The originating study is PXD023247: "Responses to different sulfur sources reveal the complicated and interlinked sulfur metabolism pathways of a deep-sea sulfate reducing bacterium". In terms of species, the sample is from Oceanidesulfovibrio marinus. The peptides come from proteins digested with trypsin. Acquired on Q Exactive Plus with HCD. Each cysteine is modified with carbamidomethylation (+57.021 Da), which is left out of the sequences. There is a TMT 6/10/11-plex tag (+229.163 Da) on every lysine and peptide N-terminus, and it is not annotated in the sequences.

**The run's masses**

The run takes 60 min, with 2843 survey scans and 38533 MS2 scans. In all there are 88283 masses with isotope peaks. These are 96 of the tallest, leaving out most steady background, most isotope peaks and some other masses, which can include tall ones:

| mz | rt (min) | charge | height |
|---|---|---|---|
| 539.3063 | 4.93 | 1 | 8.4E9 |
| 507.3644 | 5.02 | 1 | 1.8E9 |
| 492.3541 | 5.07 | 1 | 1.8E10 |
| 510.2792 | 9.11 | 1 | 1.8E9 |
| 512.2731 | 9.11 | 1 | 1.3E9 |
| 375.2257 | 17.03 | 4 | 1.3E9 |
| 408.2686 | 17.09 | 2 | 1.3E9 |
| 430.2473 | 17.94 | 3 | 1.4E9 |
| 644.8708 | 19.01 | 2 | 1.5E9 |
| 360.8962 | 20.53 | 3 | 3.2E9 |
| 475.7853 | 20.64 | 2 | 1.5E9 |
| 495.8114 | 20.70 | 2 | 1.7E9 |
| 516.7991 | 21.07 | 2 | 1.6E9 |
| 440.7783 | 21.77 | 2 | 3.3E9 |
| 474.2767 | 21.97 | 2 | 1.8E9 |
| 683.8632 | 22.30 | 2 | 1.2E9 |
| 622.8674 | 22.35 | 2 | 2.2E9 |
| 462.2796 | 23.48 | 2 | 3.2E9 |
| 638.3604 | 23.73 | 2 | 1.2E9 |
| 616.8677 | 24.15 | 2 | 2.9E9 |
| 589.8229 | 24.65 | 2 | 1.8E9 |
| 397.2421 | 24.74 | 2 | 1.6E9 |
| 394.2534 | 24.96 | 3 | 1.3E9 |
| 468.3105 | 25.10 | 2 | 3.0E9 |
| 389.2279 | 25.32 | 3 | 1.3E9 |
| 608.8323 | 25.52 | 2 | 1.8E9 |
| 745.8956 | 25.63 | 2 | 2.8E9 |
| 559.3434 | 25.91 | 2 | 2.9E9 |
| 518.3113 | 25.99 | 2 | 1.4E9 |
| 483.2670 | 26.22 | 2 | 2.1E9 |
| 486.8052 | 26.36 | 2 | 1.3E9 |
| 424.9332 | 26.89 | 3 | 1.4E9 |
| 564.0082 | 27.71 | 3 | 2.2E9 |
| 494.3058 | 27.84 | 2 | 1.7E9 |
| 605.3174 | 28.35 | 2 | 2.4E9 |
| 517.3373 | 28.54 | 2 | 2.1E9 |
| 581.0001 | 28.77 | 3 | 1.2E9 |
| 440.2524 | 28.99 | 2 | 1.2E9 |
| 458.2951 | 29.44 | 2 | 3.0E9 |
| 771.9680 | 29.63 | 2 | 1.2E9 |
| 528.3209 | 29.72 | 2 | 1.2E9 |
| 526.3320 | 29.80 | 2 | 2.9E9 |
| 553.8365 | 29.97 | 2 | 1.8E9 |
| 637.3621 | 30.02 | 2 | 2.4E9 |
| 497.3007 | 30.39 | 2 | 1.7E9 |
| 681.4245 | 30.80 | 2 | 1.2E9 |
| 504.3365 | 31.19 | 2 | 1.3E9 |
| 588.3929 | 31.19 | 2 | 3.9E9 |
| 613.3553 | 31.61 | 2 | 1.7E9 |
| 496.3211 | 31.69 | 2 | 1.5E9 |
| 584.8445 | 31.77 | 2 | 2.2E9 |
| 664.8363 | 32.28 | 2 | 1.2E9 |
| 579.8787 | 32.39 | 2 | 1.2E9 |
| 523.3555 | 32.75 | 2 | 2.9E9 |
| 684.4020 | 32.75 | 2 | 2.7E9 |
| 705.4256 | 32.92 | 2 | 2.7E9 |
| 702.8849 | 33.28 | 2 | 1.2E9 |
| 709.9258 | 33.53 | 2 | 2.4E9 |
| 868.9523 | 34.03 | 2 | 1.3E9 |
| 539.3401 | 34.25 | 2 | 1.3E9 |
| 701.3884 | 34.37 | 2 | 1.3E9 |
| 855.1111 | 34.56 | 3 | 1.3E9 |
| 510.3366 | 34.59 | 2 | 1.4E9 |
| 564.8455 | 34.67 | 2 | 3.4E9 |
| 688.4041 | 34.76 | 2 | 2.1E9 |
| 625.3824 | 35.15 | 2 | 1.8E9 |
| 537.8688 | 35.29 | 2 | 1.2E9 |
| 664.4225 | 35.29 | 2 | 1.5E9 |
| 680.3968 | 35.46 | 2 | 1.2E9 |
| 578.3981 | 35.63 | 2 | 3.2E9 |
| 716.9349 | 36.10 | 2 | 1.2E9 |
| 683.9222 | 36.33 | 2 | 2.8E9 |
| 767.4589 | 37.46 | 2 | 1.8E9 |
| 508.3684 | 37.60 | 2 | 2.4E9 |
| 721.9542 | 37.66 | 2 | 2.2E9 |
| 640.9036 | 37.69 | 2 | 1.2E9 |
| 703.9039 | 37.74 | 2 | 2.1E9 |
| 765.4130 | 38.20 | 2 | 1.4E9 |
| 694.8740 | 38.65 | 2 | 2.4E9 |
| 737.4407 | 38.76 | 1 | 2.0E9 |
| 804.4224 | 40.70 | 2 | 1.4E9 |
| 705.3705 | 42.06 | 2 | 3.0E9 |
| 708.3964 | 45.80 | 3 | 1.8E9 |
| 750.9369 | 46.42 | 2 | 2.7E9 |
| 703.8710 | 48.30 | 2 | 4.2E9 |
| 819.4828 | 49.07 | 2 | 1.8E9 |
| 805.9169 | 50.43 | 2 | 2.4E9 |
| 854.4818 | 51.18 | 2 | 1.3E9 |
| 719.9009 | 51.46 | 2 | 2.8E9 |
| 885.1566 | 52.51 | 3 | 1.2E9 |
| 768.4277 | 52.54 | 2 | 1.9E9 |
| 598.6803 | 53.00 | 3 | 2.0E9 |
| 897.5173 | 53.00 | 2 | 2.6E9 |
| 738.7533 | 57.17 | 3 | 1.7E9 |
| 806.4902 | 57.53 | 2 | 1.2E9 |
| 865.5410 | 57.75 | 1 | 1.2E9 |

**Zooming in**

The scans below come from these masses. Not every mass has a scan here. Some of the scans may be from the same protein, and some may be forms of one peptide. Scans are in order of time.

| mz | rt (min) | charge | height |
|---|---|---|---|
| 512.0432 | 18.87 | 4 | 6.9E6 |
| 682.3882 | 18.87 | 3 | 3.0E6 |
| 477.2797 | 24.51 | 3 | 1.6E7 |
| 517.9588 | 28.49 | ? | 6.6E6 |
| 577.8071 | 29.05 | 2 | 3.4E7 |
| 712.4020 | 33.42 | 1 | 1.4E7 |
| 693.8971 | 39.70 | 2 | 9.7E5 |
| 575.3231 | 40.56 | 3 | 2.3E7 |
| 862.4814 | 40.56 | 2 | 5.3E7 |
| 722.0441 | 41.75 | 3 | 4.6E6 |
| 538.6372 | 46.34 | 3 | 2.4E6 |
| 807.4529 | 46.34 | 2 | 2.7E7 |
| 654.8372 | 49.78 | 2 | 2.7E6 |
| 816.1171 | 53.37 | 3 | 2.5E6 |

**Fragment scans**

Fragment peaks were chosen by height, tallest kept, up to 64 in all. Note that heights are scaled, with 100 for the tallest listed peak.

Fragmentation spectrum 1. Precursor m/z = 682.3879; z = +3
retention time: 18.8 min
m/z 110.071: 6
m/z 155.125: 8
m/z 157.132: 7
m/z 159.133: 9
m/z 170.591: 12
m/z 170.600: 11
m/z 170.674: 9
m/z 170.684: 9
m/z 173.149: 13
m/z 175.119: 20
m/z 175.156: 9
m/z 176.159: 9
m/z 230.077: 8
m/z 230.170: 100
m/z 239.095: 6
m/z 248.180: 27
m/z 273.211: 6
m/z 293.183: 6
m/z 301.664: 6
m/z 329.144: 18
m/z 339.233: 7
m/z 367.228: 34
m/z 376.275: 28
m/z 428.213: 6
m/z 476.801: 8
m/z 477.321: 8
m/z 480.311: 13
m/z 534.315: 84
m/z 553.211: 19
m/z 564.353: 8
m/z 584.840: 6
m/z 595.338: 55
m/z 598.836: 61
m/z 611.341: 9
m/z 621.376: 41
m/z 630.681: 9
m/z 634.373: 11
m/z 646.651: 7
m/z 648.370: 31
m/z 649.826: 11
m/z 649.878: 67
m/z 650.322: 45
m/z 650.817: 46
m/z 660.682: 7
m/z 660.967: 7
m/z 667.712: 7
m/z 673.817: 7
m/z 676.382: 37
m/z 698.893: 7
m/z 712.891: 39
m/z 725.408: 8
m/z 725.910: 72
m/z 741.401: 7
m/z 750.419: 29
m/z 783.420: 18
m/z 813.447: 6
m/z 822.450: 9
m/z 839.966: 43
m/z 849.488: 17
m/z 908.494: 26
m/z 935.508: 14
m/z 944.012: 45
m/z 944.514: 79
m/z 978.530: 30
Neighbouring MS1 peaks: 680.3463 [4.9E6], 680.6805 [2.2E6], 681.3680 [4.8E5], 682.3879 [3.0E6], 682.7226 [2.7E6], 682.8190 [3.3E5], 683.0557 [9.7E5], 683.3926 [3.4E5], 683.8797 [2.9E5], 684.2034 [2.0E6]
Peptide call: HLDKDEVEGSTK (secure, 99%)
Protein: Uncharacterized protein (DQK91_04265, A0A6P1ZNH6)
Fragment ions:
- whole tag, 230.17
- b(5) 2+, 534.32
- y(9) 2+, 725.91
- b(6) 2+, 598.84
- b(3), 595.34
- y(11) 2+, 839.97
- y(4), 621.38
- b(8) 2+, 712.89
- parent-H2O 3+, 676.38
- b(1), 367.23
- b(7) 2+, 648.37
- y(7), 978.53
- y(5), 750.42
- y(1), 376.28
- y(10) 2+, 783.42
- y(6), 849.49
- b(2), 480.31
- y(2), 477.32
- b(4) 2+, 476.80
- y(3), 564.35
- b(9) 2+, 741.40
- a(1), 339.23
- imm(H), 110.07

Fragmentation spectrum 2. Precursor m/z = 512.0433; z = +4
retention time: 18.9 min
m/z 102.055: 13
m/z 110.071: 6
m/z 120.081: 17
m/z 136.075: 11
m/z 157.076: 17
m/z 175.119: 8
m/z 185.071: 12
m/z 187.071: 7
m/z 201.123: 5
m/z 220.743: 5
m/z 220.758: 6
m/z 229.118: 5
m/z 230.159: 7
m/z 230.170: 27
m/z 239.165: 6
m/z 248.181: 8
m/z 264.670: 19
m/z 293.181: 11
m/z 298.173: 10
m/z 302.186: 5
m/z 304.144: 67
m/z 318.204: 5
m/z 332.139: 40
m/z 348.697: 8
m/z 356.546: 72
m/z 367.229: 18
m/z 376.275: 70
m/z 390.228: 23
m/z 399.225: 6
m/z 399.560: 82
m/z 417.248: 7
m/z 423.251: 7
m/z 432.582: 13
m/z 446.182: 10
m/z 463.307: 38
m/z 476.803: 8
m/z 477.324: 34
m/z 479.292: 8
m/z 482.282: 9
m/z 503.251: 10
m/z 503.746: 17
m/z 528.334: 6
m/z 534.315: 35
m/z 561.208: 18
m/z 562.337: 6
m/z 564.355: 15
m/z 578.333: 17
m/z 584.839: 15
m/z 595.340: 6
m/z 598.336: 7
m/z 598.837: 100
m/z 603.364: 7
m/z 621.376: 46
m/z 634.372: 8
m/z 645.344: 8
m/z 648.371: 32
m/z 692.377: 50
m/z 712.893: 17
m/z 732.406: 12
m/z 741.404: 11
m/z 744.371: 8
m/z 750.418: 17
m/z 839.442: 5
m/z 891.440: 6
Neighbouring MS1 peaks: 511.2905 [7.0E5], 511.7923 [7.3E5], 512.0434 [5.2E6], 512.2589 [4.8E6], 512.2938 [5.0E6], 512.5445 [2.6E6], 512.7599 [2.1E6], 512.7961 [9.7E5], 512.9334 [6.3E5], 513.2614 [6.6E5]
The same neutral mass as scan 1, in a different charge state and at about the same time. Recurring here: scan 1's b(7) 2+, b(8) 2+, b(9) 2+, y(1), y(2), y(3), y(4) and y(5).
Peptide call: HLDKDEVEGSTK (secure, 99%)
Protein: Uncharacterized protein (DQK91_04265, A0A6P1ZNH6)
Fragment ions:
- b(6) 2+, 598.84
- b(6) 3+, 399.56
- b(5) 3+, 356.55
- y(1), 376.28
- y(4), 621.38
- b(5) 2+, 534.32
- y(2), 477.32
- b(7) 2+, 648.37
- whole tag, 230.17
- b(1), 367.23
- y(5), 750.42
- b(8) 2+, 712.89
- y(3), 564.36
- imm(E), 102.06
- b(7) 3+, 432.58
- y(5)-H2O, 732.41
- b(9) 2+, 741.40
- b(3) 2+, 298.17
- b(4) 2+, 476.80
- y(4)-H2O, 603.36
- y(2)-H2O 2+, 230.16
- int EG, 187.07
- y(2) 2+, 239.17
- b(3), 595.34
- imm(H), 110.07
- b(4) 3+, 318.20
- int LD, 229.12
- int LD-CO, 201.12
- y(4)-H2O 2+, 302.19

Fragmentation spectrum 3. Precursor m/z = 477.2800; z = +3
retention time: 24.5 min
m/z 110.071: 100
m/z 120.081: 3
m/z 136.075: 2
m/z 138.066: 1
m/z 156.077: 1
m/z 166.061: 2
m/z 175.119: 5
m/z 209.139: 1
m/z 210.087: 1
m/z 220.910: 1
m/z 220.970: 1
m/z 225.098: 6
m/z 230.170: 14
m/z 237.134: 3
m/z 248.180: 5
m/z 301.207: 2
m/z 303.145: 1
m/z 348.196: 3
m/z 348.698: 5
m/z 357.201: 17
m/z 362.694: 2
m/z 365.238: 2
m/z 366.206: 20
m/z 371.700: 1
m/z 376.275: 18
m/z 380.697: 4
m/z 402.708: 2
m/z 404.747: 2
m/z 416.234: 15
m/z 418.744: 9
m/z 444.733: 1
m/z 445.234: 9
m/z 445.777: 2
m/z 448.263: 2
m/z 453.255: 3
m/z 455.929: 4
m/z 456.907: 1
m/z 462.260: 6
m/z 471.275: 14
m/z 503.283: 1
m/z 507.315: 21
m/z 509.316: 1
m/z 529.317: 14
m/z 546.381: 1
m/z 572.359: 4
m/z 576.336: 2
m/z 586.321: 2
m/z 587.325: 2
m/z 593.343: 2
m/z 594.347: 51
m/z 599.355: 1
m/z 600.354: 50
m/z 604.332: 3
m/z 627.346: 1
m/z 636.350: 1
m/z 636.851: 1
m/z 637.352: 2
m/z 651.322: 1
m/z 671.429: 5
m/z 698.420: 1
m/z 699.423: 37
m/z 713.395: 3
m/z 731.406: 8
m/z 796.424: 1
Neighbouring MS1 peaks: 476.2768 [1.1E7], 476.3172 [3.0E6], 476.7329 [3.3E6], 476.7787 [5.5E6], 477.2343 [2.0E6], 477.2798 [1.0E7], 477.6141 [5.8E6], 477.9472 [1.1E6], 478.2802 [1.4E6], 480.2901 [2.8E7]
Peptide call: ADLAVHSMK (secure, 99%)
Protein: Porphobilinogen deaminase (hemC, A0A6P1ZGP4)
Fragment ions:
- imm(H), 110.07
- y(3), 594.35
- b(4), 600.35
- b(5), 699.42
- y(2), 507.32
- y(4) 2+, 366.21
- y(1), 376.28
- y(4)-H2O 2+, 357.20
- b(2), 416.23
- b(3), 529.32
- parent-H2O 3+, 471.28
- whole tag, 230.17
- b(6) 2+, 418.74
- y(4), 731.41
- int HS, 225.10
- b(7) 2+, 462.26
- a(5), 671.43
- a(4), 572.36
- int VH, 237.13
- b(7)-H2O 2+, 453.26
- y(4)-H2O, 713.40
- y(3)-H2O, 576.34
- b(1), 301.21
- int VH-CO, 209.14

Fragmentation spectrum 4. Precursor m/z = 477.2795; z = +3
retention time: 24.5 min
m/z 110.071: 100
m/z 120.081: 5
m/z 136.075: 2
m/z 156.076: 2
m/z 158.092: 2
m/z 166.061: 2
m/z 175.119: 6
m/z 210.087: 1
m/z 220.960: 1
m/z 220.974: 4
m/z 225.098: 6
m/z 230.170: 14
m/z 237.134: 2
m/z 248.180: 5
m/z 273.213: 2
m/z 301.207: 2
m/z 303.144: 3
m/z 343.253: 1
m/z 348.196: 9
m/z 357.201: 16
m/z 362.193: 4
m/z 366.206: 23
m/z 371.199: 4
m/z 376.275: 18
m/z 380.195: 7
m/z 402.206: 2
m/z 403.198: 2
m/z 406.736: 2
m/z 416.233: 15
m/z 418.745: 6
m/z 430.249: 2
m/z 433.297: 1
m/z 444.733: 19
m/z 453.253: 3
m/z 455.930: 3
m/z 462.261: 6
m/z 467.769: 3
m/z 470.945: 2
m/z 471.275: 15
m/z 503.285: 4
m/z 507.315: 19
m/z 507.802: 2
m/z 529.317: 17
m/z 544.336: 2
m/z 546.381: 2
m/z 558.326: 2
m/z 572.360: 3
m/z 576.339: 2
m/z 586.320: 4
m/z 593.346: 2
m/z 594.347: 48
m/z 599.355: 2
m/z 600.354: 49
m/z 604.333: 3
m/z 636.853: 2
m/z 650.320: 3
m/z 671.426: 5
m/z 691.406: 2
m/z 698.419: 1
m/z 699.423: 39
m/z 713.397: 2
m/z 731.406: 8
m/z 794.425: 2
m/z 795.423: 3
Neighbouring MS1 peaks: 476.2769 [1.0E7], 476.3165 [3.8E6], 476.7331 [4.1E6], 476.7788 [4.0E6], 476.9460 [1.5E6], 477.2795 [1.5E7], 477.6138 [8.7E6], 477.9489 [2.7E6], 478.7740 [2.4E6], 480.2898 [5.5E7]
Same precursor as scan 3 and at about the same time. Recurring here: scan 3's b(5), b(6) 2+, b(7) 2+, y(1), y(2), y(3), y(4) and y(4) 2+.
Peptide call: ADLAVHSMK (secure, 99%)
Protein: Porphobilinogen deaminase (hemC, A0A6P1ZGP4)
Fragment ions:
- imm(H), 110.07
- b(4), 600.35
- y(3), 594.35
- b(5), 699.42
- y(4) 2+, 366.21
- y(2), 507.32
- y(1), 376.28
- b(3), 529.32
- y(4)-H2O 2+, 357.20
- parent-H2O 3+, 471.28
- b(2), 416.23
- whole tag, 230.17
- y(4), 731.41
- b(6) 2+, 418.75
- b(7) 2+, 462.26
- int HS, 225.10
- a(5), 671.43
- b(7)-H2O 2+, 453.25
- a(4), 572.36
- int VH, 237.13
- y(4)-H2O, 713.40
- y(3)-H2O, 576.34
- y(5)-H2O 2+, 406.74
- y(7) 2+, 507.80
- b(1), 301.21
- a(1), 273.21

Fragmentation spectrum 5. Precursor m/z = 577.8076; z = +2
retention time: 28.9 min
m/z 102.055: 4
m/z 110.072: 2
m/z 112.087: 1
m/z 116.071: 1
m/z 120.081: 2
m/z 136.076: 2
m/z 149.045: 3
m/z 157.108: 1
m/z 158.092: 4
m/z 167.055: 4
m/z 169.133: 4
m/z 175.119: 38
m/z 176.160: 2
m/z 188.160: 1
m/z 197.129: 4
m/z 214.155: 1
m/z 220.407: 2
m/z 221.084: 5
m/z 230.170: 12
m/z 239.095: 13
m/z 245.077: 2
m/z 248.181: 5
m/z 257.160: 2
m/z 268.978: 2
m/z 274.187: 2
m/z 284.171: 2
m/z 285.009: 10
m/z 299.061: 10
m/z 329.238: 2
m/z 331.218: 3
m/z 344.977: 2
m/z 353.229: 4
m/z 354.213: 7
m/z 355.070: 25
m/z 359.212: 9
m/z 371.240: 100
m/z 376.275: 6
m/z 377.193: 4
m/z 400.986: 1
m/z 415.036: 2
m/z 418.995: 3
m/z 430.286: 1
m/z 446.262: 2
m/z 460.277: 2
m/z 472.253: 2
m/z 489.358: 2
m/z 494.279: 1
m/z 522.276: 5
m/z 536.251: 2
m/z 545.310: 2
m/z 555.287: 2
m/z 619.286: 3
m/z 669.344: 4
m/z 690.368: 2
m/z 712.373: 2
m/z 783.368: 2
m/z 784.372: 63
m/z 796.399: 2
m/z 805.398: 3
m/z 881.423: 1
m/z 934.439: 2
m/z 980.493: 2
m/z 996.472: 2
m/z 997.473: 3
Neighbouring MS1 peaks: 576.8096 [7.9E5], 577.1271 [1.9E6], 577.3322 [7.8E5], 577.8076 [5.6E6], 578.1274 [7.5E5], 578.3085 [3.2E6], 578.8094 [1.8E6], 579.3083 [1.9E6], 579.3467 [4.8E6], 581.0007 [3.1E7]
Peptide call: EYFDPVR (secure, 99%)
Protein: Coenzyme A biosynthesis bifunctional protein CoaBC (coaBC, A0A6P1ZKM4)
Fragment ions:
- y(3), 371.24
- b(4), 784.37
- y(1), 175.12
- whole tag, 230.17
- b(1), 359.21
- y(3)-NH3, 354.21
- b(2), 522.28
- imm(E), 102.06
- int PV, 197.13
- b(3), 669.34
- y(3)-H2O, 353.23
- y(1)-NH3, 158.09
- int PV-CO, 169.13
- a(1), 331.22
- y(2), 274.19
- imm(Y), 136.08
- y(6), 796.40
- imm(F), 120.08
- b(6), 980.49
- y(2)-NH3, 257.16
- a(2), 494.28
- b(5), 881.42
- y(1)-H2O, 157.11
- imm(R-NH3), 112.09

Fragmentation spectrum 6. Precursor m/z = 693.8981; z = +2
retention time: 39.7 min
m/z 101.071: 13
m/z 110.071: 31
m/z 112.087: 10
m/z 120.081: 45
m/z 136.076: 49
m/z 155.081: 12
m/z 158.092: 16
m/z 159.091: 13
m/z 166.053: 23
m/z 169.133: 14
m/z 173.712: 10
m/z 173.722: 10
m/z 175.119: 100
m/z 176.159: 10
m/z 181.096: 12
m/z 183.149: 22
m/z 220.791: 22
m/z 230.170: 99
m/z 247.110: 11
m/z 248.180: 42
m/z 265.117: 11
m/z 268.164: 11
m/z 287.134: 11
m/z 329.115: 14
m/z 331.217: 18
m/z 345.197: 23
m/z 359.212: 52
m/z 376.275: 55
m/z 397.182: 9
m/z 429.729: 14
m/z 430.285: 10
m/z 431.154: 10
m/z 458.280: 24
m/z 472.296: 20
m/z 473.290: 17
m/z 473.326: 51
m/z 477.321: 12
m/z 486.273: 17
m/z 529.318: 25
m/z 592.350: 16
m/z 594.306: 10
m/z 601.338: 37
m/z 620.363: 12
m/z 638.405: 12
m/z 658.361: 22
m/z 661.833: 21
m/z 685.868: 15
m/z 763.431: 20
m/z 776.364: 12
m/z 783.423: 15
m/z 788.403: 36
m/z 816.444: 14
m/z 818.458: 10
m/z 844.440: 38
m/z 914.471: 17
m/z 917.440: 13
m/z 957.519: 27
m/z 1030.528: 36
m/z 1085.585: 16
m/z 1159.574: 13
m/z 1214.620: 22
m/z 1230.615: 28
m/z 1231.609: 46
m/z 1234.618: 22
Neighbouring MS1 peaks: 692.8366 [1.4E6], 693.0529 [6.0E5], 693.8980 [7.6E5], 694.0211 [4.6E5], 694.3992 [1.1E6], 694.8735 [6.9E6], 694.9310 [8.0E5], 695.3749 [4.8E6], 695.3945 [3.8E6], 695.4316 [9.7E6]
Peptide call: SGVFYMPK (favoured, 70%); or something else (outside chance, 30%)
Protein: 3-phosphoshikimate 1-carboxyvinyltransferase (E8L03_09665, A0ABX6NGL2), if the peptide is right
Fragment ions:
- whole tag, 230.17
- y(1), 376.28
- y(2), 473.33
- imm(Y), 136.08
- imm(F), 120.08
- b(3), 473.29
- b(6), 914.47
- b(5), 783.42
- b(4), 620.36

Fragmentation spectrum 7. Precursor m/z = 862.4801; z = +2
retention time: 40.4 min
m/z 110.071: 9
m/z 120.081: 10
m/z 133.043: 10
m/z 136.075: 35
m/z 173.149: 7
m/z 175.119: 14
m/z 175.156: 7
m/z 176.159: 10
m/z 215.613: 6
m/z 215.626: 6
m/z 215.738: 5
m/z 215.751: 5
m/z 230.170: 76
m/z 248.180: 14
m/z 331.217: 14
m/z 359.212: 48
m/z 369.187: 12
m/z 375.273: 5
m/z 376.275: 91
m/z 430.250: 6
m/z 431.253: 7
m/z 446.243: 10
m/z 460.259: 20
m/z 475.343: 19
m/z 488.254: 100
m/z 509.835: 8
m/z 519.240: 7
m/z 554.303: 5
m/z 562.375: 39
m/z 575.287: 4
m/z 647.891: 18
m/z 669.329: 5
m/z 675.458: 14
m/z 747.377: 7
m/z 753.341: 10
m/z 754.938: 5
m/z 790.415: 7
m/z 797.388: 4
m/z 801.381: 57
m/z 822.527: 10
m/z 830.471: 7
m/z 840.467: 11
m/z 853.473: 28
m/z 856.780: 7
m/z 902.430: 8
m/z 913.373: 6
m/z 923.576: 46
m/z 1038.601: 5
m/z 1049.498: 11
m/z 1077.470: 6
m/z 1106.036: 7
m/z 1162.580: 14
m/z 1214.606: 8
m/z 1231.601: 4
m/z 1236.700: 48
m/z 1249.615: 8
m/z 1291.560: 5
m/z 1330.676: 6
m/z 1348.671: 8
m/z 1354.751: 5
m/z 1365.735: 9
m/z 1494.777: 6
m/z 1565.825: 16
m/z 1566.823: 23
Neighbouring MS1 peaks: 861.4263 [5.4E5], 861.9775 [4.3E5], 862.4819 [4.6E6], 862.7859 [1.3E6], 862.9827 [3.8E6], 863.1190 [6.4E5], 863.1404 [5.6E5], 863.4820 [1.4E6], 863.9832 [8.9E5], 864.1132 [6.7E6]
Peptide call: EEPTDTFLSVK (secure, 99%)
Protein: Porphobilinogen deaminase (hemC, A0A6P1ZGP4)
Fragment ions:
- b(2), 488.25
- y(1), 376.28
- whole tag, 230.17
- b(5), 801.38
- b(1), 359.21
- y(9), 1236.70
- y(6), 923.58
- y(3), 562.38
- parent-H2O 2+, 853.47
- a(2), 460.26
- y(2), 475.34
- a(1), 331.22
- y(4), 675.46
- b(8), 1162.58
- b(7), 1049.50
- y(5), 822.53
- imm(F), 120.08
- y(10), 1365.74
- b(9), 1249.62
- b(10), 1348.67
- b(6), 902.43
- b(10)-H2O, 1330.68
- y(7), 1038.60
- b(9)-H2O, 1231.60

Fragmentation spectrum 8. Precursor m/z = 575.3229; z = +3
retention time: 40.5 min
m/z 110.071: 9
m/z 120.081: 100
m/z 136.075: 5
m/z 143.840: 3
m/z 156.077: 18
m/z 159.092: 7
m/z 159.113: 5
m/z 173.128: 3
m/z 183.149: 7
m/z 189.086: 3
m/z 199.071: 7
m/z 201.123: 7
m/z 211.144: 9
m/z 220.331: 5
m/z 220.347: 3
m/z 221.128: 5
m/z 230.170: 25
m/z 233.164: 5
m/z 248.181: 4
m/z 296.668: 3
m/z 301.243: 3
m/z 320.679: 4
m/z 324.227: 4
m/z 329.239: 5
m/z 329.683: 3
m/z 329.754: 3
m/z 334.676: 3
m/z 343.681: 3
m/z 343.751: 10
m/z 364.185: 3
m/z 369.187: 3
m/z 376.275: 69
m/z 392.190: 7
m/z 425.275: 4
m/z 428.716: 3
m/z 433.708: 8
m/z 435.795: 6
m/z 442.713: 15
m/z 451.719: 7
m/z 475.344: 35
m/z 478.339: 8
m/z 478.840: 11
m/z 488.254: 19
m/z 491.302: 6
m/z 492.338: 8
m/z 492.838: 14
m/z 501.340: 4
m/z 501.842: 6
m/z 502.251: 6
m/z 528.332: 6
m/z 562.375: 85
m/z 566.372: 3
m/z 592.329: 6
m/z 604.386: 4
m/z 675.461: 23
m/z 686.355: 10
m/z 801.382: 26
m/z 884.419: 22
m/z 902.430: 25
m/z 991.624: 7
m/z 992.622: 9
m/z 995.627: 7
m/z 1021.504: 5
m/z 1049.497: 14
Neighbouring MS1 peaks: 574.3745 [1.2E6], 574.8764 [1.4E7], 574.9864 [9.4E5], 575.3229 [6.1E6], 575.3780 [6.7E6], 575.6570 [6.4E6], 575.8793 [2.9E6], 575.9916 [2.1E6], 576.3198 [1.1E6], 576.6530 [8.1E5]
The same neutral mass as scan 7, at another charge and at about the same time. The peaks in common include that scan's b(2), b(5), b(6), b(7), y(1), y(2), y(3) and y(4).
Peptide call: EEPTDTFLSVK (secure, 99%)
Protein: Porphobilinogen deaminase (hemC, A0A6P1ZGP4)
Fragment ions:
- imm(F), 120.08
- y(3), 562.38
- y(1), 376.28
- y(2), 475.34
- b(5), 801.38
- whole tag, 230.17
- b(6), 902.43
- y(4), 675.46
- b(6)-H2O, 884.42
- b(2), 488.25
- b(7), 1049.50
- b(4), 686.36
- int LS, 201.12
- a(7), 1021.50
- int LS-CO, 173.13

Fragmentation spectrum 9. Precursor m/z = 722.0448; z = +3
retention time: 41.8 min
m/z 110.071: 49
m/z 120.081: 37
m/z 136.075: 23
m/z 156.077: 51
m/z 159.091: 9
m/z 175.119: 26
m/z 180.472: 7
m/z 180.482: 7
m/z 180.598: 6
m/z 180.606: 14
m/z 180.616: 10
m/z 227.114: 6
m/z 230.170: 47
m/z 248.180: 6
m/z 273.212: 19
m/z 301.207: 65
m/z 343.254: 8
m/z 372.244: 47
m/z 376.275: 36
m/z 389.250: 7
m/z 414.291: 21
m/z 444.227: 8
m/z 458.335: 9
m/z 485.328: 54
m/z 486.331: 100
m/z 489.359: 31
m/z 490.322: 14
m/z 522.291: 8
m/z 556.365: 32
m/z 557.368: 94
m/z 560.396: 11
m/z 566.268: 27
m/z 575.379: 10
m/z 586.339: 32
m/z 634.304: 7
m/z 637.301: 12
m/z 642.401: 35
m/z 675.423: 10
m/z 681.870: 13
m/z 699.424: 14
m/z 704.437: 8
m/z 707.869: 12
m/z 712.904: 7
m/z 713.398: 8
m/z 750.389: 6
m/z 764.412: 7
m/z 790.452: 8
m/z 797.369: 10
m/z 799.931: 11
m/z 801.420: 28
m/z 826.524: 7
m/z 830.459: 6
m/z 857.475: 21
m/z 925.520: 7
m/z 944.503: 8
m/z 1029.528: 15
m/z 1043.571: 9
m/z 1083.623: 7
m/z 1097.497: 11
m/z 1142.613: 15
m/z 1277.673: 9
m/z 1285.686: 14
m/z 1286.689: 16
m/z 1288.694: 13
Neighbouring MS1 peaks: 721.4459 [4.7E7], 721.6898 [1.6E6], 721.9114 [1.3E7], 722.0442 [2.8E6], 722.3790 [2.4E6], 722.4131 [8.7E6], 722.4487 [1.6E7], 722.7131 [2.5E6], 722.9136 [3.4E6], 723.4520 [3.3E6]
Peptide call: LFPAGDNVYAHLAPGQGAH (secure, 99%)
Protein: Coenzyme A biosynthesis bifunctional protein CoaBC (coaBC, A0A6P1ZKM4)
Fragment ions:
- y(1), 156.08
- imm(H), 110.07
- whole tag, 230.17
- imm(F), 120.08
- y(6), 566.27
- imm(Y), 136.08
- b(2), 490.32
- b(11) 2+, 707.87
- y(7), 637.30
- b(13) 2+, 799.93
- b(8), 1043.57
- b(10), 1277.67
- b(1), 343.25
- b(7), 944.50
- y(9) 2+, 444.23
- b(12) 2+, 764.41
- y(8), 750.39
- b(6), 830.46
- y(2), 227.11

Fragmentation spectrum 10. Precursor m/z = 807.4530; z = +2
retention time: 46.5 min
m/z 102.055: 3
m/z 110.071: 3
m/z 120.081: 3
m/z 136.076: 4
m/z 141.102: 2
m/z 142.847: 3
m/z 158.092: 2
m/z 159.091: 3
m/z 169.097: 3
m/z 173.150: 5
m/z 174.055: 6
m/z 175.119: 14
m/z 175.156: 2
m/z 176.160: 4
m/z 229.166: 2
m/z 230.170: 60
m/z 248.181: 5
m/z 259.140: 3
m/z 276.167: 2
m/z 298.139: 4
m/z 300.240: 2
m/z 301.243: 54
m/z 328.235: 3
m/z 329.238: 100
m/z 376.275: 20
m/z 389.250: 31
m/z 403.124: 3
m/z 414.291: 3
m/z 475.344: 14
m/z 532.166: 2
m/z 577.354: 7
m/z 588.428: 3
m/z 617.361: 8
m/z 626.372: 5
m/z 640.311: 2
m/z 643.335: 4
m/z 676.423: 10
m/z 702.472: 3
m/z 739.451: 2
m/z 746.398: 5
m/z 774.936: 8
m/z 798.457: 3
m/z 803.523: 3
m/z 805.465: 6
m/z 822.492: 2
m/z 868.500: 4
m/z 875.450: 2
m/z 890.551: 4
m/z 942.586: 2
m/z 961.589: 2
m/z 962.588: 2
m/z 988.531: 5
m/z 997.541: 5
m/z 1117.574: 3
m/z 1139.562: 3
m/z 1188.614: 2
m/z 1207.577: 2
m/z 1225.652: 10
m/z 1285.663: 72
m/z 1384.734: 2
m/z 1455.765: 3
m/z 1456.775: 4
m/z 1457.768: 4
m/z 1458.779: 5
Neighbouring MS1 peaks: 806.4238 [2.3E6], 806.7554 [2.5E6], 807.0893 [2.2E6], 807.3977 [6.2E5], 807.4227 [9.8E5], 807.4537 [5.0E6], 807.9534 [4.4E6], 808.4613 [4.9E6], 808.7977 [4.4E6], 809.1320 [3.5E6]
Peptide call: VPAELEELDLTR (secure, 99%)
Protein: Uncharacterized protein (DQK91_04265, A0A6P1ZNH6)
Fragment ions:
- b(1), 329.24
- y(11), 1285.66
- whole tag, 230.17
- a(1), 301.24
- y(3), 389.25
- y(1), 175.12
- b(9), 1225.65
- y(5), 617.36
- y(6), 746.40
- b(7), 997.54
- y(8), 988.53
- b(4), 626.37
- int PAE, 298.14
- b(6), 868.50
- y(11) 2+, 643.34
- int PA, 169.10
- y(2)-NH3, 259.14
- y(9), 1117.57
- imm(E), 102.06
- b(5), 739.45
- y(2), 276.17
- y(7), 875.45
- y(10), 1188.61
- y(1)-NH3, 158.09
- int PA-CO, 141.10

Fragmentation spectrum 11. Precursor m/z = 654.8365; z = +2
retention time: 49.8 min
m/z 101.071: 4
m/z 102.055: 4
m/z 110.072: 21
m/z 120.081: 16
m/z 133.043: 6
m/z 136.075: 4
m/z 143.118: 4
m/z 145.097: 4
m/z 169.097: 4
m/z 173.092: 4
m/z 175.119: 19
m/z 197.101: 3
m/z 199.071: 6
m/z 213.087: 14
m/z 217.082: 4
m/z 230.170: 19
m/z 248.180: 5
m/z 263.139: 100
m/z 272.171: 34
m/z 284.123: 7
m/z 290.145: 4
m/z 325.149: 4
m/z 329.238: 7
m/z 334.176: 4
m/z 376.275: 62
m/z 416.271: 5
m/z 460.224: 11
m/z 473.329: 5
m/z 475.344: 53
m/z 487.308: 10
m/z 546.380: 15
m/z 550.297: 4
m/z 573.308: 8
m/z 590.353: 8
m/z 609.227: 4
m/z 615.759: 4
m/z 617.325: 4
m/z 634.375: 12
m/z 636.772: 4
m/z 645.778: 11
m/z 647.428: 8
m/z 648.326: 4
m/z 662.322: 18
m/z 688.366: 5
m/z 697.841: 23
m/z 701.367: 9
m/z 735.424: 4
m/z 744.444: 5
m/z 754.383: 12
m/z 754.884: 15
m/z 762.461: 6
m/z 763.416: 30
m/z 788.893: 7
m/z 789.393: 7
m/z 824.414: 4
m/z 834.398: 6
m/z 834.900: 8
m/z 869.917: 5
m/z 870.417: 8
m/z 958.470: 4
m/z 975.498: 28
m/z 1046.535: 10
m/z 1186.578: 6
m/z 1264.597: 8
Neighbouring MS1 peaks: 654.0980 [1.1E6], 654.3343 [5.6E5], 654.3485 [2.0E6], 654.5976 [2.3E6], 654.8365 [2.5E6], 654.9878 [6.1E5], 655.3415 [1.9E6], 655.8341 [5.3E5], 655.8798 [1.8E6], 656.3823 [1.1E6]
Peptide call: VSAFEPDAPF (secure, 99%)
Protein: Inositol-1-monophosphatase (E8L03_03910, A0ABX6NMF6)
Fragment ions:
- y(2), 263.14
- b(5), 763.42
- b(7), 975.50
- whole tag, 230.17
- imm(F), 120.08
- b(4), 634.38
- b(3), 487.31
- b(8), 1046.54
- b(1), 329.24
- int PDA, 284.12
- b(2), 416.27
- y(3), 334.18
- a(5), 735.42
- imm(E), 102.06

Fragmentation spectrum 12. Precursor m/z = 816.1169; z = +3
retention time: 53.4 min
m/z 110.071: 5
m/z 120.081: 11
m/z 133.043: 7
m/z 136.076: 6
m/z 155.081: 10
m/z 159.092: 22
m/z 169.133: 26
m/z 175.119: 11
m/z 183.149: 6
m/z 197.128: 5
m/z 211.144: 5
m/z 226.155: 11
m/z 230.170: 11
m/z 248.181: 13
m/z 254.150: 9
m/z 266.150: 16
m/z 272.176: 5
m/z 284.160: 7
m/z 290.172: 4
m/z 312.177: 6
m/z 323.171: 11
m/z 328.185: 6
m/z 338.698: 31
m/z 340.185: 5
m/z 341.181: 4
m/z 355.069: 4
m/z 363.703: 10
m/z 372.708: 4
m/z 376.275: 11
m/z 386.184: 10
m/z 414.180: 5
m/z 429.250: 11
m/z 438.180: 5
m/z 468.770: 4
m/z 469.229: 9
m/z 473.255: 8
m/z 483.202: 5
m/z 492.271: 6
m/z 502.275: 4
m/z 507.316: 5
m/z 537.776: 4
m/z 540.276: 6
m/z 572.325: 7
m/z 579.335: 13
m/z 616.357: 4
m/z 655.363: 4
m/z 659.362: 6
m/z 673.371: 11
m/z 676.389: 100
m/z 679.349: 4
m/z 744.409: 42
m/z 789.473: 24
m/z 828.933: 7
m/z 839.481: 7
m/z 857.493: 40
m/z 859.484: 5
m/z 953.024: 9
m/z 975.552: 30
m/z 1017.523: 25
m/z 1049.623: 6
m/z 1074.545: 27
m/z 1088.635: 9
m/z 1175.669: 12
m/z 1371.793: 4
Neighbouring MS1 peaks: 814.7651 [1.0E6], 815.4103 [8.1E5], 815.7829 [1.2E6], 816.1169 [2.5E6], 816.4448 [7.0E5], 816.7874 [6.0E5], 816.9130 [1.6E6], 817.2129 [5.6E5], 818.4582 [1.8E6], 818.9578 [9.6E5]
Peptide call: GADVTAICGPVSLWLPPGIHR selected as M+1 (secure, 99%)
Protein: Coenzyme A biosynthesis bifunctional protein CoaBC (coaBC, A0A6P1ZKM4)
Fragment ions:
- y(6), 676.39
- b(6), 744.41
- b(7), 857.49
- y(6) 2+, 338.70
- y(8), 975.55
- b(9), 1074.55
- int PV-CO, 169.13
- b(8), 1017.52
- y(7), 789.47
- imm(W), 159.09
- int PVS-H2O, 266.15
- y(5), 579.34
- y(10), 1175.67
- whole tag, 230.17
- y(1), 175.12
- b(5), 673.37
- int GP, 155.08
- y(9), 1088.64
- int GPV, 254.15
- b(3), 473.26
- b(7)-H2O, 839.48
- imm(C(cam)), 133.04
- b(4), 572.33
- int PVS, 284.16
- int LP-CO, 183.15
- y(6)-NH3, 659.36
- y(2), 312.18
- int PV, 197.13
- int CGPV, 414.18
- imm(H), 110.07
- int LP, 211.14
- int PPGIH, 502.28
- y(12), 1371.79
- b(5)-H2O, 655.36
- y(5) 2+, 290.17
- int GPVS, 341.18

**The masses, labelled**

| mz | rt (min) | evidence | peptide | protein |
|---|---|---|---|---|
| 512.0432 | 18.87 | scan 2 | HLDKDEVEGSTK | Uncharacterized protein (A0A6P1ZNH6) |
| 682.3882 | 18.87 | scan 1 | HLDKDEVEGSTK | Uncharacterized protein (A0A6P1ZNH6) |
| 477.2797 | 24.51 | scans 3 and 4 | ADLAVHSMK | hemC |
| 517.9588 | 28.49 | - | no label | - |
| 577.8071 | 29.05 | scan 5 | EYFDPVR | coaBC |
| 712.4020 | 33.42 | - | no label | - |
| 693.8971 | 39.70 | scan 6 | SGVFYMPK (uncertain) | 3-phosphoshikimate 1-carboxyvinyltransferase (A0ABX6NGL2), if the peptide is right |
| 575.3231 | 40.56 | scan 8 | EEPTDTFLSVK | hemC |
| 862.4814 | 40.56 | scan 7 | EEPTDTFLSVK | hemC |
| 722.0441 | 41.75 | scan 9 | LFPAGDNVYAHLAPGQGAH | coaBC |
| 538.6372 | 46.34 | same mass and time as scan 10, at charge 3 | VPAELEELDLTR | Uncharacterized protein (A0A6P1ZNH6) |
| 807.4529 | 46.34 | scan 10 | VPAELEELDLTR | Uncharacterized protein (A0A6P1ZNH6) |
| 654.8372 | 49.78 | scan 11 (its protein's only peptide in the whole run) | VSAFEPDAPF | Inositol-1-monophosphatase (A0ABX6NMF6) (rests on one peptide) |
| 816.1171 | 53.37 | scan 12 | GADVTAICGPVSLWLPPGIHR selected as M+1 | coaBC |

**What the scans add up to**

- Scans 1, 2 and 10: 2 peptides of Uncharacterized protein (DQK91_04265, A0A6P1ZNH6). These scans cover residues 10-21 and 79-90 of its 91 residues.
- Scans 3, 4, 7 and 8: 2 peptides of Porphobilinogen deaminase (hemC, A0A6P1ZGP4). These scans cover residues 73-81 and 100-110 of its 320 residues.
- Scans 5, 9 and 12: 3 peptides of Coenzyme A biosynthesis bifunctional protein CoaBC (coaBC, A0A6P1ZKM4). These scans cover residues 72-90, 206-212 and 234-254 of its 403 residues.